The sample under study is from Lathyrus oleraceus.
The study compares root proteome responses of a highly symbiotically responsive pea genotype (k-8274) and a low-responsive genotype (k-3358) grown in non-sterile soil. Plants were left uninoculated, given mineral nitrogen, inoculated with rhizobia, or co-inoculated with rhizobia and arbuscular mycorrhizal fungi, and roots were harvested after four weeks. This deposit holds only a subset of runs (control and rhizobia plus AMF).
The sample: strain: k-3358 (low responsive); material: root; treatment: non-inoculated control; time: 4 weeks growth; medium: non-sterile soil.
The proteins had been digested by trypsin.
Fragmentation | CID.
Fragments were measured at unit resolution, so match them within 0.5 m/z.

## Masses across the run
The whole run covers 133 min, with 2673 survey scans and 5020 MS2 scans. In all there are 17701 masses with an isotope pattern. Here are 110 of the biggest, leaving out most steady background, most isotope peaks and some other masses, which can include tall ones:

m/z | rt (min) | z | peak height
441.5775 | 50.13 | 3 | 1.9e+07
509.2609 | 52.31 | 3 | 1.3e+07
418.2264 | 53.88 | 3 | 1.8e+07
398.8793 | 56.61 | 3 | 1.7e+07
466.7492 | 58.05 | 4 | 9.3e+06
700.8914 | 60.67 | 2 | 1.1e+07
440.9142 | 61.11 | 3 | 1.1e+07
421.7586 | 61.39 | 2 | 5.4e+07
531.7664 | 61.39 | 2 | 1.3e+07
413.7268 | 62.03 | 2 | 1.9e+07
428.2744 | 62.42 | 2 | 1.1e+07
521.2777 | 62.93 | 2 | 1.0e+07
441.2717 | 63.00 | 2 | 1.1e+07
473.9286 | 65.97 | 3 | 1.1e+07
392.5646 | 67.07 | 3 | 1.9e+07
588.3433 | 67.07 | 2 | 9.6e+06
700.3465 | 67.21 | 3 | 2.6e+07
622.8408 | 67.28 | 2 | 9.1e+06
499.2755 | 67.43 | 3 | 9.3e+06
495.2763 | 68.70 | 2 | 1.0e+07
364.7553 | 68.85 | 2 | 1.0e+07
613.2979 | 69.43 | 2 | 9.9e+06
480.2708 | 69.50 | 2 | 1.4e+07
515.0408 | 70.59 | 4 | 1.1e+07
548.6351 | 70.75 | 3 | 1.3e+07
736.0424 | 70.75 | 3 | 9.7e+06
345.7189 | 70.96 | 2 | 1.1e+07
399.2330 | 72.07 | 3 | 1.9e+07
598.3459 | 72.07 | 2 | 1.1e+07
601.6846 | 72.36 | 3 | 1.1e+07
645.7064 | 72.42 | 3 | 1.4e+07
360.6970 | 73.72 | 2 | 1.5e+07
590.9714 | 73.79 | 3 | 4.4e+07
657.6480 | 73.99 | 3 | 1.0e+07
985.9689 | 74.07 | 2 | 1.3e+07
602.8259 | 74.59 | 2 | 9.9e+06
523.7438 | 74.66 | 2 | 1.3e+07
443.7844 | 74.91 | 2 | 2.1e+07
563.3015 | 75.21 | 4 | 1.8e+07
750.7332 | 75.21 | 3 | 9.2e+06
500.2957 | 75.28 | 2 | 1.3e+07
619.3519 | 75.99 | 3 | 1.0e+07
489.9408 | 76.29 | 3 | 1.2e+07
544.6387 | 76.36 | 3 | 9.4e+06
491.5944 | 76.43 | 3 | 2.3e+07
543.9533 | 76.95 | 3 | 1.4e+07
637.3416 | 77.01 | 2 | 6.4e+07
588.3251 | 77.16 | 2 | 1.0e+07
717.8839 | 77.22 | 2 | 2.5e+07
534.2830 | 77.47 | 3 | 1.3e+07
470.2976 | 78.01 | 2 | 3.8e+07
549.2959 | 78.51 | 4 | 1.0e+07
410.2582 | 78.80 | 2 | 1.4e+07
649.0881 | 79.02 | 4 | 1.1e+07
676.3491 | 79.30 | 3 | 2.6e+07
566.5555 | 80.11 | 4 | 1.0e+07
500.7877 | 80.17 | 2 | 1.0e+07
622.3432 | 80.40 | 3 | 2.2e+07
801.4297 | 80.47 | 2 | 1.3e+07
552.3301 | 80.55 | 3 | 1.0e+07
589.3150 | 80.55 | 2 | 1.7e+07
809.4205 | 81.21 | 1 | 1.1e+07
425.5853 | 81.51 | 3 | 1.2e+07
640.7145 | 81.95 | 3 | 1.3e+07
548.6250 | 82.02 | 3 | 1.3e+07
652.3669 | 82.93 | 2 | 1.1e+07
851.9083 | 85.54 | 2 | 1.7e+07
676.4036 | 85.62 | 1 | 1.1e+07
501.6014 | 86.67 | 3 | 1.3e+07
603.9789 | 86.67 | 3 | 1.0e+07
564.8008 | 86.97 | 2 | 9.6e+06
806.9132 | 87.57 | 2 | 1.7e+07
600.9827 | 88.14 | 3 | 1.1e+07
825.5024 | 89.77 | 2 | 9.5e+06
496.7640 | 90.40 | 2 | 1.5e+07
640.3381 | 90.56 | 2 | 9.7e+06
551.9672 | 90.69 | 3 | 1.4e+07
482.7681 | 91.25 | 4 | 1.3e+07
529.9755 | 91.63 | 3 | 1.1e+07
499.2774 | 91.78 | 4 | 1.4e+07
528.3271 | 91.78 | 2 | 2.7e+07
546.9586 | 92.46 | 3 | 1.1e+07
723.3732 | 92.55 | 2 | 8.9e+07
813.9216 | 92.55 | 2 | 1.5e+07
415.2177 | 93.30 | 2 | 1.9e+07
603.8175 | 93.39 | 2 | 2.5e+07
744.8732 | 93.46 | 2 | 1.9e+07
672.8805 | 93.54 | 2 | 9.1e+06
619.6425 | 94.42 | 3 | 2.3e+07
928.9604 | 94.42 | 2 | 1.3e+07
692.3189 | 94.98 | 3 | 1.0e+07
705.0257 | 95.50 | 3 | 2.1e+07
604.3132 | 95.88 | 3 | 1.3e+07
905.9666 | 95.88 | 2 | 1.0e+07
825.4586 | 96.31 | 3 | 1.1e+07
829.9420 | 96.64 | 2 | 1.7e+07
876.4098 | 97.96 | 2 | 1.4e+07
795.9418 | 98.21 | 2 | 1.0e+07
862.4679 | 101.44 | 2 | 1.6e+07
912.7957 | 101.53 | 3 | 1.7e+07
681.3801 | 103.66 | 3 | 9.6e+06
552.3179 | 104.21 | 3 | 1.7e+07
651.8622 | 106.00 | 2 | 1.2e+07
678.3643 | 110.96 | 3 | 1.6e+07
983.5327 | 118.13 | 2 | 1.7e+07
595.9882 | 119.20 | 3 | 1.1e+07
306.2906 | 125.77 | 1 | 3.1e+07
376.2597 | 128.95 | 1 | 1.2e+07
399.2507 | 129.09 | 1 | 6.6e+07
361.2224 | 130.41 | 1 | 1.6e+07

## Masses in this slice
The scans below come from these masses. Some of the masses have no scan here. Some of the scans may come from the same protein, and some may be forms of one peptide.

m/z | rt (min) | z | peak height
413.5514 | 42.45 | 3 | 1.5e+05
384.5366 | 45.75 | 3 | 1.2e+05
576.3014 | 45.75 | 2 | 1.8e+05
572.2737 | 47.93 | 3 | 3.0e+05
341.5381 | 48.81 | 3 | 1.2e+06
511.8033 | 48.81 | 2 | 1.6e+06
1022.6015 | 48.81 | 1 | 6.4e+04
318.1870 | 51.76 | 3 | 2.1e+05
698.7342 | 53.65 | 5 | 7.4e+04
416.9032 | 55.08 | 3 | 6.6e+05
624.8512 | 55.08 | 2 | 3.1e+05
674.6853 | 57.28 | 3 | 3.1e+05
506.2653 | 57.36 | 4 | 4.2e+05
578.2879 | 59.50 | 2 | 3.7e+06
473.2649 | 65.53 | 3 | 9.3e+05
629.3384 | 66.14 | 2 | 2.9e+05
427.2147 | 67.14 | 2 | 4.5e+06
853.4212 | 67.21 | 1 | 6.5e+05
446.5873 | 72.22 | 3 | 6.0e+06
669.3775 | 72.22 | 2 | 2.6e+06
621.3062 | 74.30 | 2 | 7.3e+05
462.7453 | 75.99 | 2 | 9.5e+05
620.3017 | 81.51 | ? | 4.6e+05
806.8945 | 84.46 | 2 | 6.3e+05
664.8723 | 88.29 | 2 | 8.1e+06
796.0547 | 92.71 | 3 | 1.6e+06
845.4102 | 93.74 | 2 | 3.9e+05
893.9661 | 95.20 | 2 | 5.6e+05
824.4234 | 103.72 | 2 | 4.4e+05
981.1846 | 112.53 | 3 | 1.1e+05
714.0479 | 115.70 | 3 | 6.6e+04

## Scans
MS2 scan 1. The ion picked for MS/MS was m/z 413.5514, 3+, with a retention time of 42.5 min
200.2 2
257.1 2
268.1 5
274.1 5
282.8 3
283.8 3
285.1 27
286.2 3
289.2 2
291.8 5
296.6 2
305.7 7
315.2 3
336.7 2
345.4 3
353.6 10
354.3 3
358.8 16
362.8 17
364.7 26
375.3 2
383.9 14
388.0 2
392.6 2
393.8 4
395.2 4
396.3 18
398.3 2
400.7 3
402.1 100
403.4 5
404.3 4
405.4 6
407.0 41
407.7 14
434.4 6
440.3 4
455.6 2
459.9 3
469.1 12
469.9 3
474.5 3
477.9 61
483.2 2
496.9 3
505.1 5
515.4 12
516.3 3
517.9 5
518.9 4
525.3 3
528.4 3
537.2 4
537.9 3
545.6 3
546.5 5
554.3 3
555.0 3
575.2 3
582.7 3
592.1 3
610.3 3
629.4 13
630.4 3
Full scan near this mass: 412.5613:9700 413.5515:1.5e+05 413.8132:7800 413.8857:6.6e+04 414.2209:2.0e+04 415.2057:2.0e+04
Peptide: FHSTHNIQVR - secure
Annotated peaks: b2 285.1, b6-18(2+) 353.6, b6(2+) 362.8, y9(3+) 364.7, y6(2+) 383.9, y3 402.1, precursor-18(3+) 407.7, y8(2+) 477.9, y4 515.4, y4 isotope 516.3, b5 610.3, y5 629.4, y5 isotope 630.4

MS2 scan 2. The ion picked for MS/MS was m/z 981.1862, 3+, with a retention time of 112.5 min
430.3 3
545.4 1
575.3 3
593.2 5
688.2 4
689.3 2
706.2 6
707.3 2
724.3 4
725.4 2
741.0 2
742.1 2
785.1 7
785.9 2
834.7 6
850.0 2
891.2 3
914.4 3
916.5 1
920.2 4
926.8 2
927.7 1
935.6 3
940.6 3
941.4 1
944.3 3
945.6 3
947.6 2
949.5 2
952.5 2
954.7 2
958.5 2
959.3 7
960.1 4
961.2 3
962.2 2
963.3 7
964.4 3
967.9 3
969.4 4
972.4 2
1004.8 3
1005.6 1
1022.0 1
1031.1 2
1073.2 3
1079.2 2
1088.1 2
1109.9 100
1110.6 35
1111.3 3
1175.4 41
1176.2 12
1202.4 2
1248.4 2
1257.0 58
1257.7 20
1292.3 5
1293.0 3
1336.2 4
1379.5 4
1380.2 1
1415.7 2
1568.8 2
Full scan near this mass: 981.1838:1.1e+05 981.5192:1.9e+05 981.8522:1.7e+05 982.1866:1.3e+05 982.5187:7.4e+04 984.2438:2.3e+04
Peptide: ALSSAYMPIGAVLVSPEITEVIHSQSNK - probable
Annotated peaks: b5 430.3, b6-18 575.3, b6 593.2, b7-18 706.2, b7-18 isotope 707.3, b7 724.3, b7 isotope 725.4, y14(2+) 785.1, y17(2+) 940.6, y19(2+) 1004.8, y21(2+) 1109.9, y22(2+) 1175.4, y23(2+) 1257.0, b13-17 1257.7, y24(2+) 1292.3, y26(2+) 1379.5, y14 1568.8

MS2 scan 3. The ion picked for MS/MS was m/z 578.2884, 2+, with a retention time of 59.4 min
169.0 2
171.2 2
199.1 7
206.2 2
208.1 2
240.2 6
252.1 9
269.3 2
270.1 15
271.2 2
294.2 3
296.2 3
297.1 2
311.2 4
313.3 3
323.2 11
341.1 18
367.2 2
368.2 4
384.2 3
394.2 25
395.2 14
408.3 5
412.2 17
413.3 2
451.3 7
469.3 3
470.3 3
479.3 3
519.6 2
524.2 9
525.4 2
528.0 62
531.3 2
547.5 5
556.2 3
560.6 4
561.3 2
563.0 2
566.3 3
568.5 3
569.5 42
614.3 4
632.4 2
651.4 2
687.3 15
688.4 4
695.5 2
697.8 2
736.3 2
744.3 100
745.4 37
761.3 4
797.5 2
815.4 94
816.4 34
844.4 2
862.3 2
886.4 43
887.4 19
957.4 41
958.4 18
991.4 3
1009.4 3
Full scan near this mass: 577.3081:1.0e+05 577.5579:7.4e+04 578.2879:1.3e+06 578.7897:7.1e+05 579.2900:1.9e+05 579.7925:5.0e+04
Peptide: TPAAAGYETFK - secure
Annotated peaks: a2 171.2, b2 199.1, b3-18 252.1, b3 270.1, y2 294.2, a4 313.3, b4-18 323.2, b4 341.1, a5 384.2, b5-18 394.2, y3 395.2, y7(2+) 408.3, b5 412.2, b5 isotope 413.3, b6-18 451.3, b6 469.3, y9(2+) 479.3, y4 524.2, y10(2+) 528.0, precursor-18(2+) 569.5, b7-18 614.3, y5 687.3, y5 isotope 688.4, y6 744.3, y6 isotope 745.4, b8 761.3, y7 815.4, y7 isotope 816.4, b9-18 844.4, b9 862.3, y8 886.4, y8 isotope 887.4, y9 957.4, y9 isotope 958.4, b10-18 991.4, b10 1009.4

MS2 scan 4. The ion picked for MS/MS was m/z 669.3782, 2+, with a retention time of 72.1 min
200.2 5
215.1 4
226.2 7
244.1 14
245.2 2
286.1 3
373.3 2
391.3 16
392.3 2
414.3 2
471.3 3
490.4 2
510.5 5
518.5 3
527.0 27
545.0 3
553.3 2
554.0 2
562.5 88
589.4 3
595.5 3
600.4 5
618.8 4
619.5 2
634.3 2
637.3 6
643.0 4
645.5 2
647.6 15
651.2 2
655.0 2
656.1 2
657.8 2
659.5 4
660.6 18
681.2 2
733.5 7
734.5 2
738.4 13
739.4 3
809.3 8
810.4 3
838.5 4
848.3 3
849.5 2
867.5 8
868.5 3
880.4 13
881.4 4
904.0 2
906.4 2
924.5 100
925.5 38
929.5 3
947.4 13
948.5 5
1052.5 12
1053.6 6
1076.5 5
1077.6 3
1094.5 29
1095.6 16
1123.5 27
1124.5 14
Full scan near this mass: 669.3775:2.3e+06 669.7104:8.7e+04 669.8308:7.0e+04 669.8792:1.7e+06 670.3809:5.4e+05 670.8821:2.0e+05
Peptide: TIAKGETFVFPK - secure
Annotated peaks: b2 215.1, y2-18 226.2, y2 244.1, b3 286.1, y3-18 373.3, y3 391.3, y3 isotope 392.3, b4 414.3, b5 471.3, y4 490.4, y9(2+) 527.0, y10(2+) 562.5, b6 600.4, y5 637.3, precursor-18(2+) 660.6, y6 738.4, y6 isotope 739.4, b8 848.3, y7 867.5, y7 isotope 868.5, y8-18 906.4, y8 924.5, y8 isotope 925.5, b9-18 929.5, b9 947.4, b9 isotope 948.5, y9 1052.5, y9 isotope 1053.6, b10-18 1076.5, b10 1094.5, b10 isotope 1095.6, y10 1123.5, y10 isotope 1124.5

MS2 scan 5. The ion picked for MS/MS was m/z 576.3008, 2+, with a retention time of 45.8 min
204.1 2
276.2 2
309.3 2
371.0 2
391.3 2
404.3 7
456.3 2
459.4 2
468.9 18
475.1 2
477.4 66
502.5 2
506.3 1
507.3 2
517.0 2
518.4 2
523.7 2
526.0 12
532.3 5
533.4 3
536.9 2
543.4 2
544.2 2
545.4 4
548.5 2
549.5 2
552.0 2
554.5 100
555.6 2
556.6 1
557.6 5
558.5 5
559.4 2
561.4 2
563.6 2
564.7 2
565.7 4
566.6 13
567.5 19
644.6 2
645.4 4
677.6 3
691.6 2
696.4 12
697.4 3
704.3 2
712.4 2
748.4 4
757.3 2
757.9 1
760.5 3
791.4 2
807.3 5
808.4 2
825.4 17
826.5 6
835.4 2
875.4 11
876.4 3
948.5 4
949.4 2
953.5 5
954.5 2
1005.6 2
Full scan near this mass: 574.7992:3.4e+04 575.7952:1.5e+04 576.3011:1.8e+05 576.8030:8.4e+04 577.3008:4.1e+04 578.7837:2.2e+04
Peptide: TPKEYESLGK - secure
Annotated peaks: y2 204.1, y4 404.3, y8(2+) 477.4, y9(2+) 526.0, precursor-18(2+) 567.5, y6 696.4, y6 isotope 697.4, b6 748.4, y7 825.4, y7 isotope 826.5, b7 835.4, b8 948.5, b8 isotope 949.4, y8 953.5, y8 isotope 954.5

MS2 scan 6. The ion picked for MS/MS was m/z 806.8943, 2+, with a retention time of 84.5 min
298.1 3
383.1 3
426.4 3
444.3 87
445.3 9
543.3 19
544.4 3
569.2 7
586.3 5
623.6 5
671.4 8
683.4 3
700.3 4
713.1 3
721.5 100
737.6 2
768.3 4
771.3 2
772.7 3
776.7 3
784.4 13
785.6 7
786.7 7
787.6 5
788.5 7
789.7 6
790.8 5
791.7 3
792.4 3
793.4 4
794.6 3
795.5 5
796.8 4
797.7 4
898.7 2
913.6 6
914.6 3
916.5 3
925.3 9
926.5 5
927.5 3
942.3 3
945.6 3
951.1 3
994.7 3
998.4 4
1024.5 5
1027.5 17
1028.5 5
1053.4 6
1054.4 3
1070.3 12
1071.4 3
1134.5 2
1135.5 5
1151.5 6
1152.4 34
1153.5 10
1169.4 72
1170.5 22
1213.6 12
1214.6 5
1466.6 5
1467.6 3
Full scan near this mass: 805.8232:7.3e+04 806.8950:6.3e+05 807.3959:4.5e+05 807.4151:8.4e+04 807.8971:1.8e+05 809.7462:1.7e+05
Peptide: GNPMWNELQVPAEK - secure
Annotated peaks: b4-17 383.1, y4 444.3, y4 isotope 445.3, y5 543.3, y5 isotope 544.4, b5-17 569.2, b5 586.3, y6 671.4, b6-17 683.4, b6 700.3, y12(2+) 721.5, y7 784.4, y8 913.6, y8 isotope 914.6, b8-17 925.3, b8-17 isotope 926.5, b8 942.3, y9 1027.5, y9 isotope 1028.5, b9-17 1053.4, b9-17 isotope 1054.4, b9 1070.3, b9 isotope 1071.4, b10-18 1151.5, b10-17 1152.4, b10-17 isotope 1153.5, b10 1169.4, b10 isotope 1170.5, y10 1213.6, y10 isotope 1214.6, b13 1466.6, b13 isotope 1467.6

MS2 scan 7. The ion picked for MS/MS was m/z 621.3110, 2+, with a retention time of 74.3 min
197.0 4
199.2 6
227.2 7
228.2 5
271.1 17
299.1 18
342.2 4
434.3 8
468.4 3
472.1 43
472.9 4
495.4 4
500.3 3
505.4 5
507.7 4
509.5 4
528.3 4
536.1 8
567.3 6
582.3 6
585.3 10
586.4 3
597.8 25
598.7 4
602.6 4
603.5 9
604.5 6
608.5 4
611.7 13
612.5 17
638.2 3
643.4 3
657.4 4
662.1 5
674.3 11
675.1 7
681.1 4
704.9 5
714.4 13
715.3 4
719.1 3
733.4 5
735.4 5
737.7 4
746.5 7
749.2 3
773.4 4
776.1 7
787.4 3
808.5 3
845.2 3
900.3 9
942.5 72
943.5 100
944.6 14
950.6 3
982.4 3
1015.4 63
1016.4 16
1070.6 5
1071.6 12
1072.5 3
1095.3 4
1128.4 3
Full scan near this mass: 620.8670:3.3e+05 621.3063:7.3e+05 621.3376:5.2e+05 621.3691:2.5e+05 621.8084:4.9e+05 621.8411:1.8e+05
Peptide: IIDWESTYSK - probable
Annotated peaks: a2 199.2, b2 227.2, b3 342.2, a4 500.3, b4 528.3, y5-18 567.3, y5 585.3, y5 isotope 586.4, precursor-18(2+) 612.5, b5 657.4, y6 714.4, y6 isotope 715.3, y7 900.3, y8 1015.4, y8 isotope 1016.4, y9 1128.4

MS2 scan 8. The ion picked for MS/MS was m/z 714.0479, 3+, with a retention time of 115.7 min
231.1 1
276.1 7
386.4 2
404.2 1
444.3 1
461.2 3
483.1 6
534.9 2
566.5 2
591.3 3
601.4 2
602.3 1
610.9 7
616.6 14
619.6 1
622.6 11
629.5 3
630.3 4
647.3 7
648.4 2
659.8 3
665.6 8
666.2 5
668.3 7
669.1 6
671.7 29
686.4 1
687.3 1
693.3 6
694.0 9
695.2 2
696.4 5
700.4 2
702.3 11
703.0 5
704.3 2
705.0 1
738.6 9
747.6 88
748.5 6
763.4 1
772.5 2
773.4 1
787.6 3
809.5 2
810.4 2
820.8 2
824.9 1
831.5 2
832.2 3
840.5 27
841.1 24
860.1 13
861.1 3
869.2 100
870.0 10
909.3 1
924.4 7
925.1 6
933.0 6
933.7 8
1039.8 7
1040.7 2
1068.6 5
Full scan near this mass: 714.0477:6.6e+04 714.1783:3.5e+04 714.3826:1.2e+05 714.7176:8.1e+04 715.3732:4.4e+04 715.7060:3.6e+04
Peptide: GAFQGWGTNEGLIISILAHR - probable
Annotated peaks: b3 276.1, b5 461.2, y5-18 591.3, y17(3+) 622.6, b6-17 630.3, b6 647.3, b6 isotope 648.4, y12(2+) 668.3, y18(3+) 671.7, y6 696.4, y14-18(2+) 738.6, y14(2+) 747.6, y7 809.5, y15(2+) 840.5, y16-18(2+) 860.1, y16(2+) 869.2, y17(2+) 933.0

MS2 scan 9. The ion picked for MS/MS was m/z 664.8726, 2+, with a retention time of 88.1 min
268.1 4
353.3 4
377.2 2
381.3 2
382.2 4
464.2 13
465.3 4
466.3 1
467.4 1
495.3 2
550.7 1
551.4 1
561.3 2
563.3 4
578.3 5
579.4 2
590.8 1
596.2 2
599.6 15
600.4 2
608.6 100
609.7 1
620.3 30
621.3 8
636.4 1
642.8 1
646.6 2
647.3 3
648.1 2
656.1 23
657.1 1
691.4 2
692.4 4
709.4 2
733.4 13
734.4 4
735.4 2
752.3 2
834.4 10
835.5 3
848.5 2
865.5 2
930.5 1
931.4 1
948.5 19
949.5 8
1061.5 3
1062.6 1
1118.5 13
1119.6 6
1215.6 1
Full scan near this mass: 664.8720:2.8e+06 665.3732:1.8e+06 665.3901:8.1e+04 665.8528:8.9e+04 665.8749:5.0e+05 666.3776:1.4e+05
Peptide: IPGLNTLGVSMAR - secure
Annotated peaks: b3 268.1, a4 353.3, y3 377.2, y4 464.2, y4 isotope 465.3, y5 563.3, b6-18 578.3, b6 596.2, y12(2+) 608.6, y6 620.3, y6 isotope 621.3, precursor-18(2+) 656.1, b7-18 691.4, b7-17 692.4, b7 709.4, y7 733.4, y7 isotope 734.4, y8 834.4, y8 isotope 835.5, b9 865.5, y9 948.5, y9 isotope 949.5, y10 1061.5, y10 isotope 1062.6, y11 1118.5, y11 isotope 1119.6

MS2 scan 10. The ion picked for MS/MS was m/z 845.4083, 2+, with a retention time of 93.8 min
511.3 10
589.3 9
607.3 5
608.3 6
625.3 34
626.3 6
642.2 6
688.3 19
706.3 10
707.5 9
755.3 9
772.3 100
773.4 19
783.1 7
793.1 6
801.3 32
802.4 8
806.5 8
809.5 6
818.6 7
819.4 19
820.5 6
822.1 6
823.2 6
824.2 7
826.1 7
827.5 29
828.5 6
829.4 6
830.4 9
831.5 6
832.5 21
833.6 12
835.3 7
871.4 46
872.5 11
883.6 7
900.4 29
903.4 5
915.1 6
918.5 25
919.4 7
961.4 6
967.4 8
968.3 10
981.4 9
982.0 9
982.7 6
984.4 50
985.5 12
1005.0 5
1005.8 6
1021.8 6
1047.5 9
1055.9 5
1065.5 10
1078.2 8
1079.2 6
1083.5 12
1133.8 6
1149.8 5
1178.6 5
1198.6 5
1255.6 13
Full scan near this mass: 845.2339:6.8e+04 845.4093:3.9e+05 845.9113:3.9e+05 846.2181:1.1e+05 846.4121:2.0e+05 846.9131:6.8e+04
Peptide: EFSAGDVLVFNYNSK - secure
Annotated peaks: y4 511.3, b6-18 589.3, y5-17 608.3, y5 625.3, y5 isotope 626.3, b7-18 688.3, b7 706.3, y6-17 755.3, y6 772.3, y6 isotope 773.4, b8-18 801.3, b8-18 isotope 802.4, b8 819.4, b8 isotope 820.5, y7 871.4, y7 isotope 872.5, b9-18 900.4, b9 918.5, b9 isotope 919.4, y8-17 967.4, y8 984.4, y8 isotope 985.5, b10-18 1047.5, b10 1065.5, y9 1083.5, y10 1198.6, y11 1255.6

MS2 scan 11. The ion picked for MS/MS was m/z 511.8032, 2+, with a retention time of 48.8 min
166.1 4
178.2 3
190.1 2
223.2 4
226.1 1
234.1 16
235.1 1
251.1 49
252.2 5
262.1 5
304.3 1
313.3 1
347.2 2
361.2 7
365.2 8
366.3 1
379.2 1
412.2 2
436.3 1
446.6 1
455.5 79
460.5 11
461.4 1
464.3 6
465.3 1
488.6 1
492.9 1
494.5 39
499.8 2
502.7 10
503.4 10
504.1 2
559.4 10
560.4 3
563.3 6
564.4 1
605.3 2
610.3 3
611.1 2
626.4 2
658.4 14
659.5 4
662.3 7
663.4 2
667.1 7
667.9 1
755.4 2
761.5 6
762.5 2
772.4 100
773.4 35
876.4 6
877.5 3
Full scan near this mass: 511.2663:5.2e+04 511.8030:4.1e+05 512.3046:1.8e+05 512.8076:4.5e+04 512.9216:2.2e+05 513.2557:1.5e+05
Peptide: IHNVVVVDK - secure
Annotated peaks: a2 223.2, b2-17 234.1, b2 251.1, y2 262.1, y3 361.2, b3 365.2, b3 isotope 366.3, y8(2+) 455.5, b4 464.3, b4 isotope 465.3, precursor-18(2+) 502.7, y5 559.4, y5 isotope 560.4, b5 563.3, b5 isotope 564.4, y6 658.4, y6 isotope 659.5, b6 662.3, b6 isotope 663.4, y7-17 755.4, b7 761.5, b7 isotope 762.5, y7 772.4, y7 isotope 773.4, b8 876.4, b8 isotope 877.5

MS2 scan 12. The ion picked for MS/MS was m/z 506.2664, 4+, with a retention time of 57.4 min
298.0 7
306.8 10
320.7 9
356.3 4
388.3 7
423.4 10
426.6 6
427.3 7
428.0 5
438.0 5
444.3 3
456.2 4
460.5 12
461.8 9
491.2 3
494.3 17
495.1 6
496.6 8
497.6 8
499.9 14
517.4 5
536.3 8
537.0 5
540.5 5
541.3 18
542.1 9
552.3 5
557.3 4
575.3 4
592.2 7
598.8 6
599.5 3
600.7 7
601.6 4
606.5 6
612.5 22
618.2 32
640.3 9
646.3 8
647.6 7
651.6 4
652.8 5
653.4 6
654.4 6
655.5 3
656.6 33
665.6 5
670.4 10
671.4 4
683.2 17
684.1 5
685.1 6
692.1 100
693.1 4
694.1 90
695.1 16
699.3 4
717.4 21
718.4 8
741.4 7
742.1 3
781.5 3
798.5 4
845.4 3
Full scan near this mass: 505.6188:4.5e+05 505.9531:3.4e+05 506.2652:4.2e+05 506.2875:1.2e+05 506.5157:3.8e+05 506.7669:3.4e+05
Peptide: AVQNQVADNYYRPDLKK - secure
Annotated peaks: y3 388.3, y7(2+) 460.5, y11(3+) or b9-18(2+) 461.8, b5 541.3, y15(3+) 618.2, b6 640.3, y10(2+) 656.6, y11(2+) 692.1

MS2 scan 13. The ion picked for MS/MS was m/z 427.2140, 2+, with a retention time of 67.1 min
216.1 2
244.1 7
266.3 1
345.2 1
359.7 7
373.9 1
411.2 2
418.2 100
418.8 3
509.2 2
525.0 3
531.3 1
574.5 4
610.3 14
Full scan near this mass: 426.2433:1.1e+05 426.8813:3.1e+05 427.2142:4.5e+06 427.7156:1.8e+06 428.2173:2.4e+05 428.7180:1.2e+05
Peptide: GWTFNTK - probable
Annotated peaks: a2 216.1, b2 244.1, precursor-18(2+) 418.2, y4 509.2, y5 610.3

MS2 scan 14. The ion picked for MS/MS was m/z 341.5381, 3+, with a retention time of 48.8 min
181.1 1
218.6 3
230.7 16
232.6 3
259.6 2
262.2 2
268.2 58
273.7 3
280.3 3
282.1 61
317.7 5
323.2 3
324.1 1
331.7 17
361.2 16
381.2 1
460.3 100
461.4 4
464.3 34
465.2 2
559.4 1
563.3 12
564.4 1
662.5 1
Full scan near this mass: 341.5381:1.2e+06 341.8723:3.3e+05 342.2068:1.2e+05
Same neutral mass as scan 11, at another charge and at about the same time. Shared peaks include that scan's b4, b5, b6, y2, y3 and y5.
Peptide: IHNVVVVDK - secure
Annotated peaks: y4(2+) 230.7, b4(2+) 232.6, y2 262.2, y5(2+) 280.3, b5(2+) 282.1, b6(2+) 331.7, y3 361.2, y4 460.3, y4 isotope 461.4, b4 464.3, b4 isotope 465.2, y5 559.4, b5 563.3, b5 isotope 564.4, b6 662.5

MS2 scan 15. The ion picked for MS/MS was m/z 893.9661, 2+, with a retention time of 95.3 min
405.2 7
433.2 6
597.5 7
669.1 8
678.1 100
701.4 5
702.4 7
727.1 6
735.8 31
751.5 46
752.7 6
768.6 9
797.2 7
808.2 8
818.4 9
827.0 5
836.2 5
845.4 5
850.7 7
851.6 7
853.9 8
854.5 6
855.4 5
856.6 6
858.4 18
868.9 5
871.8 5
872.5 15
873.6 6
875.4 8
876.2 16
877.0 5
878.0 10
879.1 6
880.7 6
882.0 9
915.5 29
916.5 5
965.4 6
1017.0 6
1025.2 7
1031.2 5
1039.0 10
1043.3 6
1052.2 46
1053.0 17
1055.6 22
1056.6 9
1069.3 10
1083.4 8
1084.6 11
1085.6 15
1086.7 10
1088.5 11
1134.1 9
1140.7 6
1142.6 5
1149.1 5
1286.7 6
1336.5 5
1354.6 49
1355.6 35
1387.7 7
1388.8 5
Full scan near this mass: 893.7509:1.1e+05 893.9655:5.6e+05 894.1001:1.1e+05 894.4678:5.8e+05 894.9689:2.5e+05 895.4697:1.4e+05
Peptide: ATLFPGDGIGPEIADSVK - probable
Annotated peaks: a4 405.2, b4 433.2, y14(2+) 678.1, b7 702.4, y15(2+) 751.5, y16(2+) 808.2, b9-18 854.5, y8 858.4, b9 872.5, b9 isotope 873.6, y9 915.5, y9 isotope 916.5, y11 1085.6, y11 isotope 1086.7, y14-18 1336.5, y14 1354.6, y14 isotope 1355.6

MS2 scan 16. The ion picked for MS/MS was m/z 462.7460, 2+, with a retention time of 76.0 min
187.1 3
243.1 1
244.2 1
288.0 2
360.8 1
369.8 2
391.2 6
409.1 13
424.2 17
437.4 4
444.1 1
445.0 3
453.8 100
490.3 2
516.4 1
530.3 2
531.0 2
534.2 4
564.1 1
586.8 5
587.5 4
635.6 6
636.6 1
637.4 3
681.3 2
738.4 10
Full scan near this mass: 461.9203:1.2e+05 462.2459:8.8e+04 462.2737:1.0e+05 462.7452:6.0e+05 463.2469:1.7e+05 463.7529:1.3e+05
Relative to scan 4, the neutral mass is about 413.26 Da lighter. Shared peaks include scan 4's y2, y3, y4, y5 and y6. Shifted by that mass: scan 4's b6 to 187.1 (b2 here), b9 to 534.2 (b5 here), b10 to 681.3 (b6 here).
Peptide: GETFVFPK - secure
Annotated peaks: b2 187.1, y2 244.2, y6(2+) 369.8, y3 391.2, precursor-18(2+) 453.8, y4 490.3, b5 534.2, y5 637.4, b6 681.3, y6 738.4

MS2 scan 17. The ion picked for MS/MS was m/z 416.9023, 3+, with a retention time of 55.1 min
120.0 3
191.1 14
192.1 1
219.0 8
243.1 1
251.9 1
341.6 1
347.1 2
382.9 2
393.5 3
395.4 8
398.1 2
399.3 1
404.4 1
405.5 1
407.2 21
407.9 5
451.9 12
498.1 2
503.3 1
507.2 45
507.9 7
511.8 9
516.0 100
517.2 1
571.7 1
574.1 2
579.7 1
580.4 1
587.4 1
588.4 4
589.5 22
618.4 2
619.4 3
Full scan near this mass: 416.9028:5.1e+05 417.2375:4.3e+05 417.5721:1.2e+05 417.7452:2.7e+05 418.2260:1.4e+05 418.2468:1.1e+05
Peptide: AFQIGTKEVQK - secure
Annotated peaks: imm(F) 120.0, a2 191.1, b2 219.0, y10(3+) 393.5, y7(2+) 395.4, y8(2+) 451.9, y9-18(2+) or y9-17(2+) 507.2, y9(2+) 516.0, y10(2+) 589.5

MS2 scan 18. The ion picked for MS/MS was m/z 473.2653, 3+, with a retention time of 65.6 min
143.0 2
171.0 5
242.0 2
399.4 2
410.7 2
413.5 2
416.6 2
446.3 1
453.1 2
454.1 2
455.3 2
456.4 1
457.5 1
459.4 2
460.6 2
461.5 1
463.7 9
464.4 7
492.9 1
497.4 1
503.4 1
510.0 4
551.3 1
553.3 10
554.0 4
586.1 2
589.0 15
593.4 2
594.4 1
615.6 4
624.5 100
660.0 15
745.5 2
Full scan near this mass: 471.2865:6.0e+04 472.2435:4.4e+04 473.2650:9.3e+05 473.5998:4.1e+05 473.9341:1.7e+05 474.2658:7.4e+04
Peptide: VAAASLNPIDYKR - secure
Annotated peaks: b2 171.0, y7(2+) 453.1, y8(2+) 510.0, y9(2+) 553.3, y10(2+) 589.0, y11(2+) 624.5, y12(2+) 660.0

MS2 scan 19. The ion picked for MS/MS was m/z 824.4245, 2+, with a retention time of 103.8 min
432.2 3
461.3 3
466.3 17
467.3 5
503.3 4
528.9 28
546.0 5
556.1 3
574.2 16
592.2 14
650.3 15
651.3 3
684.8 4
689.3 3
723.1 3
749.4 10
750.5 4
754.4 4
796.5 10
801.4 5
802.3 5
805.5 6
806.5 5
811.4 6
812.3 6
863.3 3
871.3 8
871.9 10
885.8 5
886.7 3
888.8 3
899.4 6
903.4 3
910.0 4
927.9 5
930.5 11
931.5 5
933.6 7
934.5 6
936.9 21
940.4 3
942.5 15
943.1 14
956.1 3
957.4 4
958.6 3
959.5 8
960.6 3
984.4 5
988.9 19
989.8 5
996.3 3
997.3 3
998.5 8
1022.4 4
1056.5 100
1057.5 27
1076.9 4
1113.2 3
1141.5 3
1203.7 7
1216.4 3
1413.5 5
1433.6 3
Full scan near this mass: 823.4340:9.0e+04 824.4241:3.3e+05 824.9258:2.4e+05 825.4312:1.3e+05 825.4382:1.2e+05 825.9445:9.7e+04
Peptide: TLDDFPPIVFAGEAR - secure
Annotated peaks: y4 432.2, y5 503.3, y10(2+) 528.9, b5-18 574.2, b5 592.2, y6 650.3, y6 isotope 651.3, b6 689.3, y7 749.4, y7 isotope 750.5, b8 899.4, y9-17 942.5, y9 959.5, y9 isotope 960.6, b9 998.5, y10 1056.5, y10 isotope 1057.5, y11 1203.7, y13 1433.6

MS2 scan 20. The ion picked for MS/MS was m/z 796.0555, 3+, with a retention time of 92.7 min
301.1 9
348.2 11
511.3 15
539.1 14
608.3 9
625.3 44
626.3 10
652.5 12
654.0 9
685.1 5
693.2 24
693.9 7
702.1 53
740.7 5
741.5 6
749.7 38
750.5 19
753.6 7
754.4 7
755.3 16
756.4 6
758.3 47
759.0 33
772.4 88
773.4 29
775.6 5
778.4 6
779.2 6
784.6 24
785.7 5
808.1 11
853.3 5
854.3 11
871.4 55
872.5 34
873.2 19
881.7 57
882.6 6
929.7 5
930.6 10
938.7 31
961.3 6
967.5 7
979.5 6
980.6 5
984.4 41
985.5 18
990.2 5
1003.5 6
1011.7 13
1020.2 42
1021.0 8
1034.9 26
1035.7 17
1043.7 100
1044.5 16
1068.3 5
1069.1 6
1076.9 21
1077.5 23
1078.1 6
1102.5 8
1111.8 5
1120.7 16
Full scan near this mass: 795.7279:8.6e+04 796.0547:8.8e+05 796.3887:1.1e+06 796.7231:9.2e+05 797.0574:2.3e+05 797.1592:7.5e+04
Against scan 10, the neutral mass is about 696.34 Da heavier. The peaks in common include scan 10's y4, y5, y6, y7 and y8.
Peptide: NWPNGKEFSAGDVLVFNYNSK - secure
Annotated peaks: b2 301.1, y3 348.2, y4 511.3, y5-17 608.3, y5 625.3, y5 isotope 626.3, b12(2+) 652.5, b13(2+) 702.1, y6-18 754.4, y6-17 755.3, y6-17 isotope 756.4, b14(2+) or y20(3+) 758.3, y6 772.4, y6 isotope 773.4, b15(2+) 808.1, y7-18 853.3, y7-17 854.3, y7 871.4, y7 isotope 872.5, b16(2+) 881.7, b17(2+) 938.7, y8-17 967.5, y8 984.4, y8 isotope 985.5, b18(2+) 1020.2, y19(2+) 1043.7, b19(2+) 1077.5, b20(2+) 1120.7

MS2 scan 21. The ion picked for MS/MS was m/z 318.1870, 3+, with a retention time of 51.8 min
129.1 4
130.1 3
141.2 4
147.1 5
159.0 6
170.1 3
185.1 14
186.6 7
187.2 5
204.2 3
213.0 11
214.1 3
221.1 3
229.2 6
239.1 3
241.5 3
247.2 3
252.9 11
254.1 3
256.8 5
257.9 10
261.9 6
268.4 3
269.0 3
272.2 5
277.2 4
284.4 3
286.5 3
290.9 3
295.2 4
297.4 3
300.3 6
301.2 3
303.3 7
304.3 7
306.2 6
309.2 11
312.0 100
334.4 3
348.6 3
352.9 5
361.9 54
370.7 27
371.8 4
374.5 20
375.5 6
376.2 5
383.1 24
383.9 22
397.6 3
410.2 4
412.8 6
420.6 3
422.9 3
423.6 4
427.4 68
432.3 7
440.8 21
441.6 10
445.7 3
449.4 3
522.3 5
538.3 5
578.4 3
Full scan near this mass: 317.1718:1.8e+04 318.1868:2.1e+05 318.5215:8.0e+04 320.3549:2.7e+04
Peptide: VLEVHVEK - secure
Annotated peaks: y1 147.1, a2 185.1, precursor-18(3+) 312.0, y6-18(2+) 361.9, y6(2+) 370.7, y7(2+) 427.4, b5 578.4

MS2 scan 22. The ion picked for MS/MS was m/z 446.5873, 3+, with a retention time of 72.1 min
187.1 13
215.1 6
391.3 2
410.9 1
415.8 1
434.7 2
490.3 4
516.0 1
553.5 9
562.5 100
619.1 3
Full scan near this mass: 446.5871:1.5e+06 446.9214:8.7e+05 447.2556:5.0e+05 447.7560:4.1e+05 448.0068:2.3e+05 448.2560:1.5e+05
The same neutral mass as scan 4, at another charge and at about the same time. The peaks in common include that scan's b2, y3, y4 and y10(2+).
Peptide: TIAKGETFVFPK - probable
Annotated peaks: a2 187.1, b2 215.1, y3 391.3, y4 490.3, y10-18(2+) 553.5, y10(2+) 562.5, y11(2+) 619.1

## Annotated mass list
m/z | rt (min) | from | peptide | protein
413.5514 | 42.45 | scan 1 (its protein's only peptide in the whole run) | FHSTHNIQVR | Pyruvate kinase (A0A9D5AC81) (rests on one peptide)
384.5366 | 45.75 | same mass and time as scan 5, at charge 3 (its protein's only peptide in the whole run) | TPKEYESLGK | Uncharacterized protein (A0A9D4Y8L2) (rests on one peptide)
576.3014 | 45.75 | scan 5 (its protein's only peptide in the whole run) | TPKEYESLGK | Uncharacterized protein (A0A9D4Y8L2) (rests on one peptide)
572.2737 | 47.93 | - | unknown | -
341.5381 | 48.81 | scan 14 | IHNVVVVDK | Basic blue protein (A0A9D4WQ25)
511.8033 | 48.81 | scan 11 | IHNVVVVDK | Basic blue protein (A0A9D4WQ25)
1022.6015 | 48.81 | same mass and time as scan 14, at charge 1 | IHNVVVVDK | Basic blue protein (A0A9D4WQ25)
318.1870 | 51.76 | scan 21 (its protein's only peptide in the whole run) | VLEVHVEK | Chaperone protein dnaJ A6 (A0A9D5AVG6) (rests on one peptide)
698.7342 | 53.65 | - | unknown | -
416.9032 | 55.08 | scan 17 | AFQIGTKEVQK | GER1
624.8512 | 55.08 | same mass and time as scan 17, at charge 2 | AFQIGTKEVQK | GER1
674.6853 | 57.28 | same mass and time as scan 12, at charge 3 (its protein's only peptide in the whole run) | AVQNQVADNYYRPDLKK | 60S ribosomal protein L28-2 (A0A9D5ANL3) (rests on one peptide)
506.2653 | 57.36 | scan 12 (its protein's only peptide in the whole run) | AVQNQVADNYYRPDLKK | 60S ribosomal protein L28-2 (A0A9D5ANL3) (rests on one peptide)
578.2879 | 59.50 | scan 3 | TPAAAGYETFK | Basic blue protein (A0A9D4WQ25)
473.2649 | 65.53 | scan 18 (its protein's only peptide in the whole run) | VAAASLNPIDYKR | Enoyl reductase (ER) domain-containing protein (A0A9D5B1W8) (rests on one peptide)
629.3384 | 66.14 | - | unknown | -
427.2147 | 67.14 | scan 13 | GWTFNTK | Basic blue protein (A0A9D4WQ25)
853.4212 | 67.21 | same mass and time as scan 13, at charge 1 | GWTFNTK | Basic blue protein (A0A9D4WQ25)
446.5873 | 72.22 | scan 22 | TIAKGETFVFPK | GER1
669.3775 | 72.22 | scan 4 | TIAKGETFVFPK | GER1
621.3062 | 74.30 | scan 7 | IIDWESTYSK | Aconitate hydratase (A0A9D5ANQ8)
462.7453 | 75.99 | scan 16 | GETFVFPK | GER1
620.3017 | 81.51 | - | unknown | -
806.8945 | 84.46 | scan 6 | GNPMWNELQVPAEK | Aconitate hydratase (A0A9D5ANQ8)
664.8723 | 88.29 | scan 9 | IPGLNTLGVSMAR | GER1
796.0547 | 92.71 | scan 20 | NWPNGKEFSAGDVLVFNYNSK | Basic blue protein (A0A9D4WQ25)
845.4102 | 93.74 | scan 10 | EFSAGDVLVFNYNSK | Basic blue protein (A0A9D4WQ25)
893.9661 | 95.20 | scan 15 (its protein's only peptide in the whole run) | ATLFPGDGIGPEIADSVK | Isocitrate dehydrogenase [NAD] catalytic subunit 5 (A0A9D4WP94) (rests on one peptide)
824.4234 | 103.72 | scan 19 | TLDDFPPIVFAGEAR | Phospho-2-dehydro-3-deoxyheptonate aldolase (A0A9D4YA43)
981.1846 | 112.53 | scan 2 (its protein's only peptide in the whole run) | ALSSAYMPIGAVLVSPEITEVIHSQSNK | Gamma aminobutyrate transaminase 1 (A0A9D4VT89) (rests on one peptide)
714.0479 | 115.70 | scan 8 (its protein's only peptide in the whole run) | GAFQGWGTNEGLIISILAHR | Annexin (A0A9D4VIB4) (rests on one peptide)

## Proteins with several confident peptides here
- Scans 3, 10, 11, 13, 14 and 20: 5 peptides of Basic blue protein (KIW84_052530, A0A9D4WQ25). These scans cover residues 41-77 and 85-95 of its 129 residues.
- Scans 4, 9, 16, 17 and 22: 4 peptides of Rhicadhesin receptor (GER1, Q9S8P4). These scans cover residues 83-95, 138-149 and 198-208 of its 217 residues.
- Scans 6 and 7: 2 peptides of Aconitate hydratase (KIW84_057354, A0A9D5ANQ8). These scans cover residues 163-172 and 719-732 of its 994 residues.